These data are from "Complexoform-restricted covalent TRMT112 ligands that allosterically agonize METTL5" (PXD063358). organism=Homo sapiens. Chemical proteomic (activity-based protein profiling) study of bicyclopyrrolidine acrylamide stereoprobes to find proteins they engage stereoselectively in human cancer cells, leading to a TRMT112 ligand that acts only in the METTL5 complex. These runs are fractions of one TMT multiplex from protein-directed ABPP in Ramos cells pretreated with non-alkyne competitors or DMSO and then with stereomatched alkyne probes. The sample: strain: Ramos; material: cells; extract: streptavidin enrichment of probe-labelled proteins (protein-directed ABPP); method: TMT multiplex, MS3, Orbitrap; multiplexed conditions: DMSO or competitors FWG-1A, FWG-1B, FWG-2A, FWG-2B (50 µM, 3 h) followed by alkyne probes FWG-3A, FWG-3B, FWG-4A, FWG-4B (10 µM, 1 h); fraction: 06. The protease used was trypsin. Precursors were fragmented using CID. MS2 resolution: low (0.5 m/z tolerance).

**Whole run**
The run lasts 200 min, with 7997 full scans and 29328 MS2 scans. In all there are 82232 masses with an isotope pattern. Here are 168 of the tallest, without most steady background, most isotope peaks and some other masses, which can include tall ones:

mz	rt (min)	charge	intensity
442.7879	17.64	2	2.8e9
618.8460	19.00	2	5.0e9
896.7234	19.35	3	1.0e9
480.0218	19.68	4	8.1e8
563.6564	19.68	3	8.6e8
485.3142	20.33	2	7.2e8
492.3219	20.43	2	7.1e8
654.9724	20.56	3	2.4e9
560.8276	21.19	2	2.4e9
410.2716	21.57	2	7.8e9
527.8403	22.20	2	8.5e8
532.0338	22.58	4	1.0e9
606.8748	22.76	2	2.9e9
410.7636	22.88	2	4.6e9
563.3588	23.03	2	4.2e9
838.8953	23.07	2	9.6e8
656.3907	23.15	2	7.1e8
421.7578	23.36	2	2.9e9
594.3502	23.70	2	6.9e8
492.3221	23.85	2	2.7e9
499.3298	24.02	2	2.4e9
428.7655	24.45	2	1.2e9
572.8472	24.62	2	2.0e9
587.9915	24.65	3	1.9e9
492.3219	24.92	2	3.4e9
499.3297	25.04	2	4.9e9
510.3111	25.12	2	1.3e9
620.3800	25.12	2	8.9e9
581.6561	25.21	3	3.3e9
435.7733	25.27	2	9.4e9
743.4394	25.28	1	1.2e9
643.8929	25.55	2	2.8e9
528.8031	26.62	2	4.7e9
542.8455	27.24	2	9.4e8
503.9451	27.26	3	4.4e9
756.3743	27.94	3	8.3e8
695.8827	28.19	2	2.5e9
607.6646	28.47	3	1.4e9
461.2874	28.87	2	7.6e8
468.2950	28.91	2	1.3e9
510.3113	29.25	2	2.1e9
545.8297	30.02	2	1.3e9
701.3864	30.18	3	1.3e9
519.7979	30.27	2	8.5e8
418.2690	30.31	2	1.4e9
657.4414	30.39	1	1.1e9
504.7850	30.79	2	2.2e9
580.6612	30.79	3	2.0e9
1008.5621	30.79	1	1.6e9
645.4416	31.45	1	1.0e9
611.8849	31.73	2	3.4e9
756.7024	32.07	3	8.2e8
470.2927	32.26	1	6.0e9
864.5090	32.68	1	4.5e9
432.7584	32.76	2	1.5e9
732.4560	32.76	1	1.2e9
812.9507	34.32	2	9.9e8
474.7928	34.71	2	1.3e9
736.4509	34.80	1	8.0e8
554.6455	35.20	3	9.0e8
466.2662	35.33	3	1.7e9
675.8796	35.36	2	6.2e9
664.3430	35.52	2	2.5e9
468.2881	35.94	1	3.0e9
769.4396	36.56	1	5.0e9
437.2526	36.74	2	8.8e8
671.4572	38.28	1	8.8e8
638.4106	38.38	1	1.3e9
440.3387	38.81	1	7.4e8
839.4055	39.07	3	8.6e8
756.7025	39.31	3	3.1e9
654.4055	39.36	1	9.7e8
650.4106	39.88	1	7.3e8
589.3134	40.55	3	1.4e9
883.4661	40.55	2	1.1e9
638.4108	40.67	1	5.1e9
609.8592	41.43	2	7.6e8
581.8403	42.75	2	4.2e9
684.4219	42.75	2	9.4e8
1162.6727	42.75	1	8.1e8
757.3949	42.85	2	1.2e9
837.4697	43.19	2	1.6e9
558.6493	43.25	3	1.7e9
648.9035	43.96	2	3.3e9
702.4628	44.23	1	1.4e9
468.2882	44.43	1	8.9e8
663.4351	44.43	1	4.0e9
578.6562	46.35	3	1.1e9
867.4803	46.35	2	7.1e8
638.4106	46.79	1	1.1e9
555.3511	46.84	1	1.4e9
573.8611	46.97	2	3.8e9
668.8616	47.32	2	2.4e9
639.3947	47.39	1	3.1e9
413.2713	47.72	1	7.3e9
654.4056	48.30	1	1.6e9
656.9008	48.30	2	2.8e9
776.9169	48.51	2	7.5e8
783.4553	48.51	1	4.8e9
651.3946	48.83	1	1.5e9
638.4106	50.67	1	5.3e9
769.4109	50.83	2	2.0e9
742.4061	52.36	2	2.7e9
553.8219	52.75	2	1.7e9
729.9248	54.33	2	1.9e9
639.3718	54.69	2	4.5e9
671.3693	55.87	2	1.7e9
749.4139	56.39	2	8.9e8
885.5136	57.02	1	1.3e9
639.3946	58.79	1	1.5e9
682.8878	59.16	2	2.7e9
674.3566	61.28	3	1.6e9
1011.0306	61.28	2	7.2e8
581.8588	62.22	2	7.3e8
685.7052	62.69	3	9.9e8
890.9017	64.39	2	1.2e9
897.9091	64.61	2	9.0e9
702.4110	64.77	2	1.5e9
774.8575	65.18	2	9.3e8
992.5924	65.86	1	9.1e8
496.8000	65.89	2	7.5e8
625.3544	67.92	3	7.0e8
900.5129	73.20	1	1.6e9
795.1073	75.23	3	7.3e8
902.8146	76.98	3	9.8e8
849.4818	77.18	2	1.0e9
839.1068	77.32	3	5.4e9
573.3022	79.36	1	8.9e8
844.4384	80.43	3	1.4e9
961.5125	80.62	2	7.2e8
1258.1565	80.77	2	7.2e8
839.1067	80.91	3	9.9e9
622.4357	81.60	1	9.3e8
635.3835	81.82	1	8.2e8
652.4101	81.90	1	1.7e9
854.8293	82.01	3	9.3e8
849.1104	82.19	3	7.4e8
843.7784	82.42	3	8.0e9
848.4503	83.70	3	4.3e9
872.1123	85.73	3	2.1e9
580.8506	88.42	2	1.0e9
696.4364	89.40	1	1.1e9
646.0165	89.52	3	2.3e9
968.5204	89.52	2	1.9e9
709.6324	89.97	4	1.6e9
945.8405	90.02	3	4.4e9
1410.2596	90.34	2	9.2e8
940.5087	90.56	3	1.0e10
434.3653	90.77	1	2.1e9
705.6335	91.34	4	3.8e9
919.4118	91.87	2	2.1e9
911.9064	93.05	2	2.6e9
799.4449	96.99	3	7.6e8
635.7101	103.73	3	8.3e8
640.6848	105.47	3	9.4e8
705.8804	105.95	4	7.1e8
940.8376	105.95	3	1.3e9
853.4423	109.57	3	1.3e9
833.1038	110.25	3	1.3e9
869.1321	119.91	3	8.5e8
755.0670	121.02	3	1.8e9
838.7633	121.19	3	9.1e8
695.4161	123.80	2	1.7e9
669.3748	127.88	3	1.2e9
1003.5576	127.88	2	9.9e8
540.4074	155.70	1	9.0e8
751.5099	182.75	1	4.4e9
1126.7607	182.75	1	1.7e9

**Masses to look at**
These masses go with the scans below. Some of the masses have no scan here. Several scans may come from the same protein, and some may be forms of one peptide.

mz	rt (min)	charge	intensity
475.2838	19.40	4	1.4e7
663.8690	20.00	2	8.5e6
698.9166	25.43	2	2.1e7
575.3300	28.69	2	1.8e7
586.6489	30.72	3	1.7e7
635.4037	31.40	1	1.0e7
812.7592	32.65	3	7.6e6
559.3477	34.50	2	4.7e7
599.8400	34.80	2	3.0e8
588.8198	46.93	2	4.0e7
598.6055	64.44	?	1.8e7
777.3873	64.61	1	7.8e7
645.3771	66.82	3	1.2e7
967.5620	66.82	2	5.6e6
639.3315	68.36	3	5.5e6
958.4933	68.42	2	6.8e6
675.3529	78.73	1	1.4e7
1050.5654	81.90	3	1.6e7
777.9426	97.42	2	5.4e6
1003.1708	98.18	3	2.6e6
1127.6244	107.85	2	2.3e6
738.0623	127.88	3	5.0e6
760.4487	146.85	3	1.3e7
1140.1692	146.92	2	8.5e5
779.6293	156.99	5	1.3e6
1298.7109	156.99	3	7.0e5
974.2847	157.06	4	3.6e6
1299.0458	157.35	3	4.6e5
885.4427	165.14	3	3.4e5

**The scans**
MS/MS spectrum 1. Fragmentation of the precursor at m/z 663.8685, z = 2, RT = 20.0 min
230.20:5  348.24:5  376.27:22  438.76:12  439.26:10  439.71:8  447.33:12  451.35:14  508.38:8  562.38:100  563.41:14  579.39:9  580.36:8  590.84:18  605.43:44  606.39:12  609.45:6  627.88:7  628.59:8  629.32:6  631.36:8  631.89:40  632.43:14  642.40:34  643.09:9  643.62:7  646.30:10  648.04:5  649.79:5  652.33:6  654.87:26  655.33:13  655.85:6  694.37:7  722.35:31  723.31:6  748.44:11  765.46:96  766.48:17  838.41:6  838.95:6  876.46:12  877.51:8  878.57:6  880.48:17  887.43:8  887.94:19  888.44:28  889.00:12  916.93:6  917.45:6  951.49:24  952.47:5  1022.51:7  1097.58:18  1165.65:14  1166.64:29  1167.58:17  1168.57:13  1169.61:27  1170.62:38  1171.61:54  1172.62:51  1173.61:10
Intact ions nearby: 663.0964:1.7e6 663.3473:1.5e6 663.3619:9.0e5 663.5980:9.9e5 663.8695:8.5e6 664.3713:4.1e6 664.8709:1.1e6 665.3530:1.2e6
Possible peptides:
- (tmtpro)-AADC(cam)PGK(tmtpro) (prob. 0.99)
Ion assignments: a1 348.24; b1 376.27; b2 447.33; y1 451.35; y2 508.38; b3 562.38; b3+i 563.41; y3 605.43; y3+i 606.39; prec-18^2 654.87; a4 694.37; b4 722.35; b4+i 723.31; y4-17 748.44; y4 765.46; y4+i 766.48; b6 876.46; b6+i 877.51; y5 880.48; y6 951.49; y6+i 952.47

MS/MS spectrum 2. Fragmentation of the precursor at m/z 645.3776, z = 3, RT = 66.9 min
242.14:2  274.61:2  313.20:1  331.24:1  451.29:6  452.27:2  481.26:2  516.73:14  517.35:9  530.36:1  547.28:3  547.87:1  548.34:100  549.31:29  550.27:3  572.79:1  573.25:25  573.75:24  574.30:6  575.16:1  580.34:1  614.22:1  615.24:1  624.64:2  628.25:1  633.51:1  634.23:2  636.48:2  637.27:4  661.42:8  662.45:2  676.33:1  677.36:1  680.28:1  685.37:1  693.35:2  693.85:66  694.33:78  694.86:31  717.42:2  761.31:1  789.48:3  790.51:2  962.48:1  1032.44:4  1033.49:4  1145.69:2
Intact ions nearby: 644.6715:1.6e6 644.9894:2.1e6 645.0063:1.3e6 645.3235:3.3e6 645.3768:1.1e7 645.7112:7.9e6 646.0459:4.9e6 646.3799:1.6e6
Possible peptides:
- (tmtpro)-GVQQDEALQLPK(tmtpro) (prob. 0.99)
Ion assignments: y2^2 274.61; y1 451.29; y1+i 452.27; b6^2 481.26; b7^2 516.73; y2 548.34; y2+i 549.31; b8^2 573.25; b9^2 637.27; y3 661.42; y3+i 662.45; b10^2 694.33; y4 789.48; y4+i 790.51; b7 1032.44

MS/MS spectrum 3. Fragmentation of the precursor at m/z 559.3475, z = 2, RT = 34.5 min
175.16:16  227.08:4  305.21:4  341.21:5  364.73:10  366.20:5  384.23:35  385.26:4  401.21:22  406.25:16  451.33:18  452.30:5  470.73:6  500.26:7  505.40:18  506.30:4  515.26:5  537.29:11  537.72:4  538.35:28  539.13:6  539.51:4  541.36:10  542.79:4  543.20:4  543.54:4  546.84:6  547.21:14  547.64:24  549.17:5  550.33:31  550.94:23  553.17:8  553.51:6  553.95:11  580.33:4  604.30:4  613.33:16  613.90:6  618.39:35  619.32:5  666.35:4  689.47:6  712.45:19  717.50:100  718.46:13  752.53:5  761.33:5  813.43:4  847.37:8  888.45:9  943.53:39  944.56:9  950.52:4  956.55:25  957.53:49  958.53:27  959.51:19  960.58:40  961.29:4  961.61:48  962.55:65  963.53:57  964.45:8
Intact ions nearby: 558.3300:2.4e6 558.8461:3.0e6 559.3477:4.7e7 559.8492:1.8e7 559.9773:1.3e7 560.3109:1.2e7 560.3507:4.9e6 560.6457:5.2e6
Possible peptides:
- (tmtpro)-TVLVPER (prob. 0.95)
Ion assignments: y1 175.16; y3 401.21; b1 406.25; y4 500.26; b2 505.40; b2+i 506.30; prec-18^2 550.33; y5 613.33; b3 618.39; b3+i 619.32; a4 689.47; y6 712.45; b4 717.50; b4+i 718.46; b6 943.53; b6+i 944.56

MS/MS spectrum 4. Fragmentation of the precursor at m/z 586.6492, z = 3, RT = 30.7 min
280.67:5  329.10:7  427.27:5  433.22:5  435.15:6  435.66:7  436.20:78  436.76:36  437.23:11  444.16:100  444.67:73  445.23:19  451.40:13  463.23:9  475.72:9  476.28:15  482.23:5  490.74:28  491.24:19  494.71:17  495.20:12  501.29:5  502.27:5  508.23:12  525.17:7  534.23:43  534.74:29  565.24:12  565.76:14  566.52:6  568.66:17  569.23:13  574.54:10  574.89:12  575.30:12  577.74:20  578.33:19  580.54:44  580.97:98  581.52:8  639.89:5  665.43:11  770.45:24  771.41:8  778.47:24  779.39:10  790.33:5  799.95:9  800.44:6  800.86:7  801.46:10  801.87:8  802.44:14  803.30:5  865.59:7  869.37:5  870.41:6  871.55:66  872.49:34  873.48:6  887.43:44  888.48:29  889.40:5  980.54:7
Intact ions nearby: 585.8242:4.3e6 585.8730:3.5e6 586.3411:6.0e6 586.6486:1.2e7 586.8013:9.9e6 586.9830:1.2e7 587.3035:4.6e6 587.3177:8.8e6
Possible peptides:
- (tmtpro)-GTPPLTPSDSPQTR (prob. 0.90)
Ion assignments: y8^2 444.16; b2 463.23; y9^2 494.71; y4 501.29; prec-18^3 580.97; b5 770.45; b5+i 771.41; y7 790.33; y8-17 870.41; b6 871.55; b6+i 872.49; y8 887.43; y8+i 888.48

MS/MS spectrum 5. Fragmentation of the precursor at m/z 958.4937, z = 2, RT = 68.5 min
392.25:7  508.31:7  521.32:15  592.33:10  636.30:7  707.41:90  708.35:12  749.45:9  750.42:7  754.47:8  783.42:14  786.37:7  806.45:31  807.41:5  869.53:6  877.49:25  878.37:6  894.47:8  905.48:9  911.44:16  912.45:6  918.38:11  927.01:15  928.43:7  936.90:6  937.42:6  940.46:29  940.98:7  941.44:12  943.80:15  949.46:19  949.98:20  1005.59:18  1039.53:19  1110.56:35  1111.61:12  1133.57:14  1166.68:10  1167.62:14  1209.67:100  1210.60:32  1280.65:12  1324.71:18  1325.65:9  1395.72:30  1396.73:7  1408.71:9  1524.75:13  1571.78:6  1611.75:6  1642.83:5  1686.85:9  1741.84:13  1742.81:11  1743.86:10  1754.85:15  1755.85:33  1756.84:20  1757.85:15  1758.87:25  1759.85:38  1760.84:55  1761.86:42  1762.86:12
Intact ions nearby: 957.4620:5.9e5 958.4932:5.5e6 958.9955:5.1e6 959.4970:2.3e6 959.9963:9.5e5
Possible peptides:
- (tmtpro)-SEADVAQQFQYAVR (prob. 0.99)
Ion assignments: b1 392.25; y4 508.31; b2 521.32; b3 592.33; y5 636.30; b4 707.41; b4+i 708.35; y6 783.42; b5 806.45; b5+i 807.41; b6 877.49; b6+i 878.37; y7-17 894.47; y7 911.44; y7+i 912.45; prec-18^2 949.46; b7 1005.59; y8 1039.53; y9 1110.56; y9+i 1111.61; b8 1133.57; y10 1209.67; y10+i 1210.60; b9 1280.65; y11 1324.71; y11+i 1325.65; y12 1395.72; y12+i 1396.73; b10 1408.71; y13 1524.75; b11 1571.78; b12 1642.83; b13 1741.84; b13+i 1742.81

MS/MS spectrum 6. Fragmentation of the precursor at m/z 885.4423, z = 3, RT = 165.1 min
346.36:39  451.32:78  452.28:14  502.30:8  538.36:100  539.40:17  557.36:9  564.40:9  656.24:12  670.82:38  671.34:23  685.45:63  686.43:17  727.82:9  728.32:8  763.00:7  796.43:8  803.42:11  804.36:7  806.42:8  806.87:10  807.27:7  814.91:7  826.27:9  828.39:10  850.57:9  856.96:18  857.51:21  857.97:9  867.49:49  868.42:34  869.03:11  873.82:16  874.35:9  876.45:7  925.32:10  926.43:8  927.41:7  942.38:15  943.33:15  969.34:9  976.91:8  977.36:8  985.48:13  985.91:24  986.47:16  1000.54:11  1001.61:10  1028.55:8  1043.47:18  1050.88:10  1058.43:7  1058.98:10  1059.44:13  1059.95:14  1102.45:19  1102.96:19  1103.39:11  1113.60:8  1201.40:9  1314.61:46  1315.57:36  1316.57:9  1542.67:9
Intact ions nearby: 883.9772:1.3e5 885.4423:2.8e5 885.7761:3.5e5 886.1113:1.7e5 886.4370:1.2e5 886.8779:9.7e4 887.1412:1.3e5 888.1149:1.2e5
Possible peptides: no confident match

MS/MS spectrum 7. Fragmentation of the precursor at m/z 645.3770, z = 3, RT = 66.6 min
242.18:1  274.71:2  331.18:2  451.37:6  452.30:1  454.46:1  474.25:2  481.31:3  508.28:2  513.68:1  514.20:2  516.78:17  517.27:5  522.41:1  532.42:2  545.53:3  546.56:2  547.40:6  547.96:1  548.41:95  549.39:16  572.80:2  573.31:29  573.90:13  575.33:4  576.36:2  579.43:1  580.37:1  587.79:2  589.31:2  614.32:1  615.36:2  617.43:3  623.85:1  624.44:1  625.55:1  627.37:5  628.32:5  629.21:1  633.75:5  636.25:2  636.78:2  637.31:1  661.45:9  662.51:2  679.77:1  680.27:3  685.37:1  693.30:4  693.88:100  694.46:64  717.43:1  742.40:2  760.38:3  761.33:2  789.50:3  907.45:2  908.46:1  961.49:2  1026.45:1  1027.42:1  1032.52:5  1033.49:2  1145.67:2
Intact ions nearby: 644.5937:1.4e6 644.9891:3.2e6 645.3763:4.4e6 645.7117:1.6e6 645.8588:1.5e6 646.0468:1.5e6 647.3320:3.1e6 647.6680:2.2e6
Same precursor as scan 2 and at about the same time. Shared peaks include scan 2's b7, b7^2, b8^2, b10^2, y1, y2, y3 and y4.
Possible peptides:
- (tmtpro)-GVQQDEALQLPK(tmtpro) (prob. 0.99)
Ion assignments: y1 451.37; y1+i 452.30; b6^2 481.31; b7^2 516.78; y2 548.41; y2+i 549.39; b8^2 573.31; b9-18^2 628.32; y3 661.45; y3+i 662.51; b10^2 693.88; y4 789.50; b7 1032.52; b7+i 1033.49; b8 1145.67

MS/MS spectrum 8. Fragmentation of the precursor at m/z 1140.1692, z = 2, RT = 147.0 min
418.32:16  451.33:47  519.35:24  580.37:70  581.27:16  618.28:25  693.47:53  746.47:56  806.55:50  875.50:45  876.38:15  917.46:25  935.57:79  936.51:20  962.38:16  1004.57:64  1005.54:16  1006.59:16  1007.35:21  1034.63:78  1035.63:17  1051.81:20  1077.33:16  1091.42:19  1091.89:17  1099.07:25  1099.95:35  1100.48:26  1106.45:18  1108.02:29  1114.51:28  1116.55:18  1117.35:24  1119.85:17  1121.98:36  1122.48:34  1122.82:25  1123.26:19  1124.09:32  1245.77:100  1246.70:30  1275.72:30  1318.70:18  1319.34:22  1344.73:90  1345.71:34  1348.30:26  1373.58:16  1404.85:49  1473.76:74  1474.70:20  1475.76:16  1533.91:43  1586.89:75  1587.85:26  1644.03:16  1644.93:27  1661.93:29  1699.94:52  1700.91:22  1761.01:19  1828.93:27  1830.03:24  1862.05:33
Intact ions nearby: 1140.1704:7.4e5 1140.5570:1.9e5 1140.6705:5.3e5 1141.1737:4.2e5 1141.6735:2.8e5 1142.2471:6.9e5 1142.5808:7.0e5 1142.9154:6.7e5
Possible peptides:
- (tmtpro)-LTVQEEQIVELIEK(tmtpro) (prob. 0.99)
Ion assignments: b1 418.32; y1 451.33; b2 519.35; y2 580.37; y2+i 581.27; b3 618.28; y3 693.47; b4 746.47; y4 806.55; b5 875.50; b5+i 876.38; y5 935.57; y5+i 936.51; b6 1004.57; b6+i 1005.54; y6 1034.63; y6+i 1035.63; b7-18 1114.51; b8 1245.77; b8+i 1246.70; y8 1275.72; b9 1344.73; b9+i 1345.71; y9 1404.85; b10 1473.76; b10+i 1474.70; y10 1533.91; b11 1586.89; b11+i 1587.85; y11-17 1644.93; y11 1661.93; b12 1699.94; b12+i 1700.91; y12 1761.01; b13 1828.93; b13+i 1830.03; y13 1862.05

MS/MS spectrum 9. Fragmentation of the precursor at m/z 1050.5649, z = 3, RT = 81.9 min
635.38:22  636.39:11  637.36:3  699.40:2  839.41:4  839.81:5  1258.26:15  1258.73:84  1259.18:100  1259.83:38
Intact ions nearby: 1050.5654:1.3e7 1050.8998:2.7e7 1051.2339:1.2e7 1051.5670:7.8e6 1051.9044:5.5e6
Possible peptides: no confident match

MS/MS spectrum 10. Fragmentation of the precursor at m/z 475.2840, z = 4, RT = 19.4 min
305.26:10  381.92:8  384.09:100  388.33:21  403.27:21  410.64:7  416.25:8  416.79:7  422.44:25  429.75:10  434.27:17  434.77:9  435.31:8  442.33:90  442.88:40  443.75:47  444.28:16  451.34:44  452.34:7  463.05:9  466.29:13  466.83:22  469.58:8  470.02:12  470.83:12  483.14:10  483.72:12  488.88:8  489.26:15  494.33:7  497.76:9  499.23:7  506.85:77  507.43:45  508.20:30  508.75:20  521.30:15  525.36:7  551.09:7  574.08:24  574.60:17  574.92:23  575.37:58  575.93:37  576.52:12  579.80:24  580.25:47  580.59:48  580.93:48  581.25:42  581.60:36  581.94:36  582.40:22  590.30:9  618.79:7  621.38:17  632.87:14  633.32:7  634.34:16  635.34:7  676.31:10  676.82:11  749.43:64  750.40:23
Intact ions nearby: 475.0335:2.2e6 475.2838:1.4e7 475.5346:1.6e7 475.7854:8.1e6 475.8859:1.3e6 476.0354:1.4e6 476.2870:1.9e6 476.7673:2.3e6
Possible peptides:
- (tmtpro)-ESIDHEK(tmtpro)K(tmtpro) (prob. 0.99)
Ion assignments: y4^3 384.09; b1 434.27; b5^2 443.75; y1 451.34; y1+i 452.34; b6-18^2 499.23; b2 521.30; y4^2 575.37; y5^2 632.87; b3 634.34; b3+i 635.34; b4 749.43; b4+i 750.40

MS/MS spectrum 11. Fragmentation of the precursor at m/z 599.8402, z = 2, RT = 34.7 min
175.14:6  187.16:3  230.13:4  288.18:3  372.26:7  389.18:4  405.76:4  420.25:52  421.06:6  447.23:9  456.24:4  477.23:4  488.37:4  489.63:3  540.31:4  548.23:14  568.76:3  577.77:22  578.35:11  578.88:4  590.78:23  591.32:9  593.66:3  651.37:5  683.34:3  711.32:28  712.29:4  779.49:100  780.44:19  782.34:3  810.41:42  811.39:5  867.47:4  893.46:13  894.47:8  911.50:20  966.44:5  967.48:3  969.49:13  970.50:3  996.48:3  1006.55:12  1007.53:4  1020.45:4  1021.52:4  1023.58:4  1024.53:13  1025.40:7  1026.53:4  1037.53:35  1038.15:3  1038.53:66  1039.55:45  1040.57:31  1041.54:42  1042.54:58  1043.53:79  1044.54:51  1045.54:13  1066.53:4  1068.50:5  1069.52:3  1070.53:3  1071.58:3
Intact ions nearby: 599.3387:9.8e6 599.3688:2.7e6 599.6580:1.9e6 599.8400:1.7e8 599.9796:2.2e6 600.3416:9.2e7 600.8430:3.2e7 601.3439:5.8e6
Possible peptides:
- (tmtpro)-DGSFVTLR (prob. 0.70)
Ion assignments: y1 175.14; y2 288.18; y3-17 372.26; y3 389.18; b1 420.25; b1+i 421.06; b2 477.23; y4 488.37; prec-18^2 590.78; a4 683.34; b4 711.32; b4+i 712.29; y7 779.49; y7+i 780.44; b5 810.41; b5+i 811.39; b6-18 893.46; b6-18+i 894.47; b6 911.50; b7-18 1006.55; b7-18+i 1007.53; b7 1024.53; b7+i 1025.40

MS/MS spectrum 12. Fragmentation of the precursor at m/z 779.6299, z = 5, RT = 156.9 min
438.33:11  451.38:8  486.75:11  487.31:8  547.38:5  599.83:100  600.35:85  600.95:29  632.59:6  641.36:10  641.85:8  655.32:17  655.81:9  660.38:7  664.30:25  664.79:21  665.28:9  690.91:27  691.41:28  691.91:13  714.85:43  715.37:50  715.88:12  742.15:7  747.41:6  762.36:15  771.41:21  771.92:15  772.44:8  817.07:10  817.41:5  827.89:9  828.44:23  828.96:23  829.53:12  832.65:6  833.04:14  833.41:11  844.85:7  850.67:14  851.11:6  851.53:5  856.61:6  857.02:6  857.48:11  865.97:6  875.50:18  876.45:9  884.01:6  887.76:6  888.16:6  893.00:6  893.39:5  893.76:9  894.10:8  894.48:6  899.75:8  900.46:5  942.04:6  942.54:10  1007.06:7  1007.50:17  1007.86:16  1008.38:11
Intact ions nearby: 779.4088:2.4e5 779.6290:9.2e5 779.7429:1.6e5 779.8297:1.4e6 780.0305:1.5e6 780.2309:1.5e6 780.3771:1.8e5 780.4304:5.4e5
Possible peptides:
- (tmtpro)-EILNTPLLTVQEGAVEDLILTEPEPEHTGK(tmtpro) (prob. 0.99)
Ion assignments: y5^2 or b5^2 438.33; y1 451.38; b2 547.38; y8^2 or b8^2 599.83; b3 660.38; y10^2 715.37; y20^3 833.04; b5-18 or y5-18 857.48; y5 or b5 875.50

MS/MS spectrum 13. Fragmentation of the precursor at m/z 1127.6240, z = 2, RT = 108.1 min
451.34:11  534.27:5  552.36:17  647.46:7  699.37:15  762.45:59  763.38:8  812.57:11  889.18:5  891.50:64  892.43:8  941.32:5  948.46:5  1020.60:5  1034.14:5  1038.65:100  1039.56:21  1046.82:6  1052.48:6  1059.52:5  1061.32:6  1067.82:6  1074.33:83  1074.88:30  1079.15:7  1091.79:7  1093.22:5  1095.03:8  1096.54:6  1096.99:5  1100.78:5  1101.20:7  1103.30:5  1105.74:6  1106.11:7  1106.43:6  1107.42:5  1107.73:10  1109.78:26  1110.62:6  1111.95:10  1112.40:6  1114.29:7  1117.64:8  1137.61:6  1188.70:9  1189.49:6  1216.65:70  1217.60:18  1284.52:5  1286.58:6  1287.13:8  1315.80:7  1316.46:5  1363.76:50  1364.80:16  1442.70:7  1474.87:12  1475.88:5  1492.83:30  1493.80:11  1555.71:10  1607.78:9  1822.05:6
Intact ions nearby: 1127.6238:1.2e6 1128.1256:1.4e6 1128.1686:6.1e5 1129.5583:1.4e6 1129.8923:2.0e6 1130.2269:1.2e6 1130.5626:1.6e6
Possible peptides:
- (tmtpro)-QTLDEPEVPEIFTK(tmtpro) (prob. 0.99)
Ion assignments: y1 451.34; y2 552.36; b3 647.46; y3 699.37; b4 762.45; b4+i 763.38; y4 812.57; b5 891.50; b5+i 892.43; y6-18 1020.60; y6 1038.65; y6+i 1039.56; b7 1117.64; y7 1137.61; a8 1188.70; b8 1216.65; b8+i 1217.60; y9 1363.76; y9+i 1364.80; b10 1442.70; y10-18 1474.87; y10 1492.83; y10+i 1493.80; b11 1555.71; y11 1607.78; y13 1822.05

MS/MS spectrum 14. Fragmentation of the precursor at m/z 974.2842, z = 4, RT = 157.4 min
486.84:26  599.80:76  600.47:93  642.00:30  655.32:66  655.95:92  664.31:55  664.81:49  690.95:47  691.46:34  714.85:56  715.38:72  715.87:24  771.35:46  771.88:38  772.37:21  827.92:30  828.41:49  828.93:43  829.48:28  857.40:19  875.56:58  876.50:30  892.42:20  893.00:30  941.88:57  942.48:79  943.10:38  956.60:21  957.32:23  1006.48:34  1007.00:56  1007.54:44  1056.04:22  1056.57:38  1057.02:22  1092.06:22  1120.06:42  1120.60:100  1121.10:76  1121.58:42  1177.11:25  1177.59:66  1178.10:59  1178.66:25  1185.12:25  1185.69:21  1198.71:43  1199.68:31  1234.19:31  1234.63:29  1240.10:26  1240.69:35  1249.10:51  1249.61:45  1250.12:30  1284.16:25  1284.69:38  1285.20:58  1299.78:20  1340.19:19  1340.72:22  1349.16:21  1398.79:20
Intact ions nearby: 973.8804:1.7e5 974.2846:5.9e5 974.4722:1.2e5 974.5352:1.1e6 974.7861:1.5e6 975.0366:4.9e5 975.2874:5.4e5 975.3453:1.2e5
Possible peptides:
- (tmtpro)-EILNTPLLTVQEGAVEDLILTEPEPEHTGK(tmtpro) (prob. 0.99)
Ion assignments: y6^2 or b6^2 486.84; y12^2 827.92; y5 or b5 875.56; y15^2 or b16^2 1006.48; y25^3 1007.54; y16^2 1056.04; y17^2 1092.06; y18^2 1120.06; b18^2 1121.10; b19^2 1177.59; y8 1198.71; y8+i 1199.68; b20^2 1234.19; y20^2 1249.10; b21^2 1284.69; b9 1299.78; b22^2 or y22^2 1349.16; b10 1398.79

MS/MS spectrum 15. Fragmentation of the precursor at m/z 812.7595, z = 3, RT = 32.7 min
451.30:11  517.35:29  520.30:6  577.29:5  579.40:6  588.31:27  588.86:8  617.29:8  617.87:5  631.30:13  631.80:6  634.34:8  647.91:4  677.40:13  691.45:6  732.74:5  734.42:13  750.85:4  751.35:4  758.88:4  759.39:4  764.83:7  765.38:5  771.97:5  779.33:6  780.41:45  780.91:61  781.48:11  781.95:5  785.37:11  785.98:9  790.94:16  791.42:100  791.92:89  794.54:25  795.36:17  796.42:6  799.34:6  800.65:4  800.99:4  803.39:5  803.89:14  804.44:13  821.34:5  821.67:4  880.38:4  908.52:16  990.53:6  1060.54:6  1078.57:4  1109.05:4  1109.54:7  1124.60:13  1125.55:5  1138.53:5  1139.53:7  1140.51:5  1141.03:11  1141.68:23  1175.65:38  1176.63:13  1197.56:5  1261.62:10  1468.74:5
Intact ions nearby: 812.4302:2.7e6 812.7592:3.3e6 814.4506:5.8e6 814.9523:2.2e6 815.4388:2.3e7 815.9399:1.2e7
Possible peptides:
- (tmtpro)-SEGLSM(ox)AQHPGLSSGPEK(tmtpro) (prob. 0.99)
Ion assignments: y1 451.30; y9^2 588.31; b9^2 631.30; y3 677.40; b4 691.45; y4 734.42; b12^2 764.83; y5-18 803.39; y5-17 804.44; b15^2 880.38; y6 908.52; y8-18 1060.54; y8 1078.57; b8 1124.60; b8+i 1125.55; y9 1175.65; y9+i 1176.63; b9 1261.62

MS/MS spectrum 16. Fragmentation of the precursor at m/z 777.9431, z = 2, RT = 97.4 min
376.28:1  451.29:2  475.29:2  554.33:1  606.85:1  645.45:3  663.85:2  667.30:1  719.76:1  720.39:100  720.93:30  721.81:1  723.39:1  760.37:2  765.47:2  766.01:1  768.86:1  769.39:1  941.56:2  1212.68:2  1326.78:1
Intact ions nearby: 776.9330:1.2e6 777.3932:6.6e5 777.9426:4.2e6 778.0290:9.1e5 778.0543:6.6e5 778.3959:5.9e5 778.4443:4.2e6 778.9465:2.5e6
Possible peptides:
- (tmtpro)-AVGLQPAGDVNLP (prob. 0.90)
Ion assignments: b1 376.28; b2 475.29; b4 645.45; y7-18 667.30; y8-17 765.47; b7 941.56; b10 1212.68; b11 1326.78

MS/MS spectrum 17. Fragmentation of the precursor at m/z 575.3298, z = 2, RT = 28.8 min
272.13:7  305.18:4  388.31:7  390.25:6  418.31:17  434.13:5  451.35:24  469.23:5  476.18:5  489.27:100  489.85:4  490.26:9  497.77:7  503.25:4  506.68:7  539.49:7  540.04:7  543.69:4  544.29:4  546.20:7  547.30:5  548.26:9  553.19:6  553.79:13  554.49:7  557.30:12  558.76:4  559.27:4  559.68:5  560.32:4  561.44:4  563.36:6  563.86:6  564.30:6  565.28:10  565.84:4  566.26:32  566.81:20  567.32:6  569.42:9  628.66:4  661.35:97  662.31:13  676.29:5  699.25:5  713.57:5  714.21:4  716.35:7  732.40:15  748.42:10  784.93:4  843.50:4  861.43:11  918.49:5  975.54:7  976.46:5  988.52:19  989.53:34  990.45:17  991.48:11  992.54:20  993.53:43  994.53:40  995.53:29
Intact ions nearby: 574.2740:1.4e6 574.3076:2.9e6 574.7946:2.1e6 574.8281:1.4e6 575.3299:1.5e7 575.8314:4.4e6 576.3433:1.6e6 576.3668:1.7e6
Possible peptides:
- (tmtpro)-LQDSLGGR (prob. 0.60)
- (tmtpro)-IQDSLGGR (prob. 0.35)
Leucine and isoleucine cannot be told apart here.
Ion assignments (first sequence): y3-17 272.13; a1 390.25; b1 418.31; y5 489.27; prec-18^2 566.26; b3 661.35; b3+i 662.31; y7 732.40; b4 748.42; b5-18 843.50; b5 861.43; b6 918.49; b7 975.54; b7+i 976.46

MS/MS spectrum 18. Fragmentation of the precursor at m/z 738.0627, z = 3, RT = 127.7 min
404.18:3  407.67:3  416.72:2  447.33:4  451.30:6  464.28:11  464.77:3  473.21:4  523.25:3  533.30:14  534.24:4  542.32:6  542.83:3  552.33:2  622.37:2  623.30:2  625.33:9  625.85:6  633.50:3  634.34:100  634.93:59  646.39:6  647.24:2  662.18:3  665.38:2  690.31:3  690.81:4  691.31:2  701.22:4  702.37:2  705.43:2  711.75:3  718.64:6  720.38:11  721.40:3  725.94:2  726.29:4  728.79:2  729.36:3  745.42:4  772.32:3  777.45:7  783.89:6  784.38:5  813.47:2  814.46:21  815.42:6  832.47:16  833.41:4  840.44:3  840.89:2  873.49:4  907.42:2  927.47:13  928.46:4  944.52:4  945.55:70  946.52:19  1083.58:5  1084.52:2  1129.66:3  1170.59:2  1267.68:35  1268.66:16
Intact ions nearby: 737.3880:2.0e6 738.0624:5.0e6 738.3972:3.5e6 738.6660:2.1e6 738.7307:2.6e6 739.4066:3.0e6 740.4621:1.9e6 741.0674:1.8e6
Possible peptides:
- (tmtpro)-LDPDSIPSPIQVIENDR (prob. 0.99)
Ion assignments: y3 404.18; y4 or b2 533.30; y9^2 542.32; y11-18^2 625.33; y11^2 634.34; y5 646.39; y5+i 647.24; b5-18 814.46; b5-18+i 815.42; b5 832.47; b5+i 833.41; y7 873.49; b6-18 927.47; b6-18+i 928.46; b6 945.55; b6+i 946.52; y9 1083.58; y9+i 1084.52; b8 1129.66; y10 1170.59; y11 1267.68; y11+i 1268.66

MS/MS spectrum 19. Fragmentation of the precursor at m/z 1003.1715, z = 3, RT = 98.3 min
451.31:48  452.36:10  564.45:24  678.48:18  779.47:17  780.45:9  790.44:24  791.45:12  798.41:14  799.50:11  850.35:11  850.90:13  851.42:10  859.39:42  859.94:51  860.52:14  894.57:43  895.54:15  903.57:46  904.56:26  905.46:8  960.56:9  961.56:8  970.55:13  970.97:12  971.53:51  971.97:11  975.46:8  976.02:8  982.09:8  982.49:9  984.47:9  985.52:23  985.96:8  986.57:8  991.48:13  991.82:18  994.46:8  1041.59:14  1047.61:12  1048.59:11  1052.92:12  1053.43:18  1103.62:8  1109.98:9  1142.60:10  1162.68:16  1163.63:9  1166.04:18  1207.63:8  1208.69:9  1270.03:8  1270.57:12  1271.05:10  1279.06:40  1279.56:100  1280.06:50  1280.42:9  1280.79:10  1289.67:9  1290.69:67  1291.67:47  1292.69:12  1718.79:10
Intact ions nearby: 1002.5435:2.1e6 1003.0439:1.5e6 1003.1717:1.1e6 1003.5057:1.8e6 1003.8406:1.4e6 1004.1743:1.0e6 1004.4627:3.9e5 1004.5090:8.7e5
Possible peptides:
- (tmtpro)-EVSGLLGSDQPDSEM(ox)TFDTNIK(tmtpro) (prob. 0.99)
Ion assignments: y1 451.31; y1+i 452.36; y2 564.45; y3 678.48; y4 779.47; y4+i 780.45; b5 790.44; b5+i 791.45; y12^2 859.39; y5 894.57; y5+i 895.54; b6 903.57; b6+i 904.56; b7 960.56; y6 1041.59; b8 1047.61; y16^2 1053.43; y17^2 1109.98; y7 1142.60; b9 1162.68; b9+i 1163.63; b21^2 1279.56; y8 1289.67; b10 1290.69; b10+i 1291.67; b14 1718.79

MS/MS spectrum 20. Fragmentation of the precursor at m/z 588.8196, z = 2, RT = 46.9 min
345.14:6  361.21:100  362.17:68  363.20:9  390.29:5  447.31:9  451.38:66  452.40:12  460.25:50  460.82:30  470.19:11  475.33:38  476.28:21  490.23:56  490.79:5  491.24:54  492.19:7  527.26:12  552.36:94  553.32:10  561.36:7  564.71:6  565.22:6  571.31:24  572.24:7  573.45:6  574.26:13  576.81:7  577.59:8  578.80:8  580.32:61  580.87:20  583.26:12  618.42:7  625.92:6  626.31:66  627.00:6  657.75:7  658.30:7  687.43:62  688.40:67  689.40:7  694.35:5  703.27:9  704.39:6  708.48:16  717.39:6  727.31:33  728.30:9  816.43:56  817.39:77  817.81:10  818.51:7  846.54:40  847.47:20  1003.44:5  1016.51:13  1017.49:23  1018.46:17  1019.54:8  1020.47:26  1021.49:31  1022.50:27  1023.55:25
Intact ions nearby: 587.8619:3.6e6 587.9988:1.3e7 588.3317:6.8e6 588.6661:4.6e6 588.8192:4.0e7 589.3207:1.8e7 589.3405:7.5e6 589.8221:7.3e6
Possible peptides:
- (tmtpro)-GIPDEWR (prob. 0.90)
Ion assignments: y2 361.21; a2 447.31; b2 475.33; y3 490.23; b4 687.43; b5 816.43

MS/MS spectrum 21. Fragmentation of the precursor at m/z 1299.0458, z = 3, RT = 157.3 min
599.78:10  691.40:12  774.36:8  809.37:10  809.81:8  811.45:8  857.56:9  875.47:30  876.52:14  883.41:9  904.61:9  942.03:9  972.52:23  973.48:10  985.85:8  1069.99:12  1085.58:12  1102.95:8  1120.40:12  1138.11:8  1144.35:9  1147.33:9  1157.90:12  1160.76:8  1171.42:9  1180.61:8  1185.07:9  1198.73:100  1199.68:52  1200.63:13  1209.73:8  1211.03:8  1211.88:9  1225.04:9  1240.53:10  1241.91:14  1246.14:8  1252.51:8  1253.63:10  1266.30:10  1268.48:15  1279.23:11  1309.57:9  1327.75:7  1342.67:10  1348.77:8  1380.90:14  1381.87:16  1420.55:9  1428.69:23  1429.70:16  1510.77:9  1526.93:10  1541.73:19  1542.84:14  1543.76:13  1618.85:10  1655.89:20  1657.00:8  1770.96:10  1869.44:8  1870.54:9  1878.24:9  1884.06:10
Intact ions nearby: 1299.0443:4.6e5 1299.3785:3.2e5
Possible peptides:
- (tmtpro)-EILNTPLLTVQEGAVEDLILTEPEPEHTGK(tmtpro) selected as M+1 (prob. 0.85)
Ion assignments: y8^2 or b8^2 599.78; b4 774.36; y5 or b5 875.47; b15^2 or y14^2 942.03; y6 or b6 972.52; b7 1085.58; y18^2 or b18^2 1120.40; y19^2 1185.07; b8 1198.73; b8+i 1199.68; y9 1327.75; b10-18 1380.90; b10-17 1381.87; y10 1428.69; y10+i 1429.70; y25^2 or b25^2 1510.77; b11 1526.93; y11 1541.73; y11+i 1542.84; b12 1655.89; b12+i 1657.00

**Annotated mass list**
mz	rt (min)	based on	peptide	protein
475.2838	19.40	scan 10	(tmtpro)-ESIDHEK(tmtpro)K(tmtpro)	RPS6KA3
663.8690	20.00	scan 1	(tmtpro)-AADC(cam)PGK(tmtpro)	SEC24D
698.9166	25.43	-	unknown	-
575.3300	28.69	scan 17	(tmtpro)-LQDSLGGR (I or L uncertain)	KIF11 (or a close relative)
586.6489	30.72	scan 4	(tmtpro)-GTPPLTPSDSPQTR	ZCCHC8
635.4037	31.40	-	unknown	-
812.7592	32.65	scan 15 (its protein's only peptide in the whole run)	(tmtpro)-SEGLSM(ox)AQHPGLSSGPEK(tmtpro)	MRM1 (rests on one peptide)
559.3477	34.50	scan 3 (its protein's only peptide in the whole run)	(tmtpro)-TVLVPER	CYP27B1 (rests on one peptide)
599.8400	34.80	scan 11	(tmtpro)-DGSFVTLR (uncertain)	-
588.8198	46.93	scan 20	(tmtpro)-GIPDEWR	ZCCHC8
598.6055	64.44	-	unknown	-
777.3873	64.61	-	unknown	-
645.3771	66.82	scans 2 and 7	(tmtpro)-GVQQDEALQLPK(tmtpro)	MTO1
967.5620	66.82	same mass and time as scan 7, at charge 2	(tmtpro)-GVQQDEALQLPK(tmtpro)	MTO1
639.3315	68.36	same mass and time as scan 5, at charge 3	(tmtpro)-SEADVAQQFQYAVR	TUBGCP3
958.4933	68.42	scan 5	(tmtpro)-SEADVAQQFQYAVR	TUBGCP3
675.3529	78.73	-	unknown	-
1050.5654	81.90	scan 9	unknown	-
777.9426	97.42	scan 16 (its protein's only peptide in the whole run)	(tmtpro)-AVGLQPAGDVNLP	ZWINT (rests on one peptide)
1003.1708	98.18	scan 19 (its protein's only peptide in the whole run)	(tmtpro)-EVSGLLGSDQPDSEM(ox)TFDTNIK(tmtpro)	RUBCNL (rests on one peptide)
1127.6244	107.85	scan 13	(tmtpro)-QTLDEPEVPEIFTK(tmtpro)	ZCCHC8
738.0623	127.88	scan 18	(tmtpro)-LDPDSIPSPIQVIENDR	SEC24D
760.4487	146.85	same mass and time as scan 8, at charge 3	(tmtpro)-LTVQEEQIVELIEK(tmtpro)	KIF11
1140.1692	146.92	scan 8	(tmtpro)-LTVQEEQIVELIEK(tmtpro)	KIF11
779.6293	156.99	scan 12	(tmtpro)-EILNTPLLTVQEGAVEDLILTEPEPEHTGK(tmtpro)	MTO1
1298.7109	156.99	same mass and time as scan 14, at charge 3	(tmtpro)-EILNTPLLTVQEGAVEDLILTEPEPEHTGK(tmtpro)	MTO1
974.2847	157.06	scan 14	(tmtpro)-EILNTPLLTVQEGAVEDLILTEPEPEHTGK(tmtpro)	MTO1
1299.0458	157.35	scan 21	(tmtpro)-EILNTPLLTVQEGAVEDLILTEPEPEHTGK(tmtpro) selected as M+1	MTO1
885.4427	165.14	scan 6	unknown	-

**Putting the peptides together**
- Scans 1 and 18: 2 peptides of Protein transport protein Sec24D (SEC24D, O94855). These scans cover residues 259-275 and 570-576 of its 1032 residues.
- Scans 2, 7, 12, 14 and 21: 2 peptides of 5-taurinomethyluridine-[tRNA] synthase subunit MTO1, mitochondrial (MTO1, Q9Y2Z2). These scans cover residues 141-170 and 626-637 of its 717 residues.
- Scans 4, 13 and 20: 3 peptides of Zinc finger CCHC domain-containing protein 8 (ZCCHC8, Q6NZY4). These scans cover residues 377-383, 491-504 and 576-589 of its 707 residues.
- Scans 8 and 17: 2 peptides of Kinesin-like protein KIF11 (KIF11, P52732). These scans cover residues 320-327 and 412-425 of its 1056 residues. 1 of the peptides could also come from a close relative.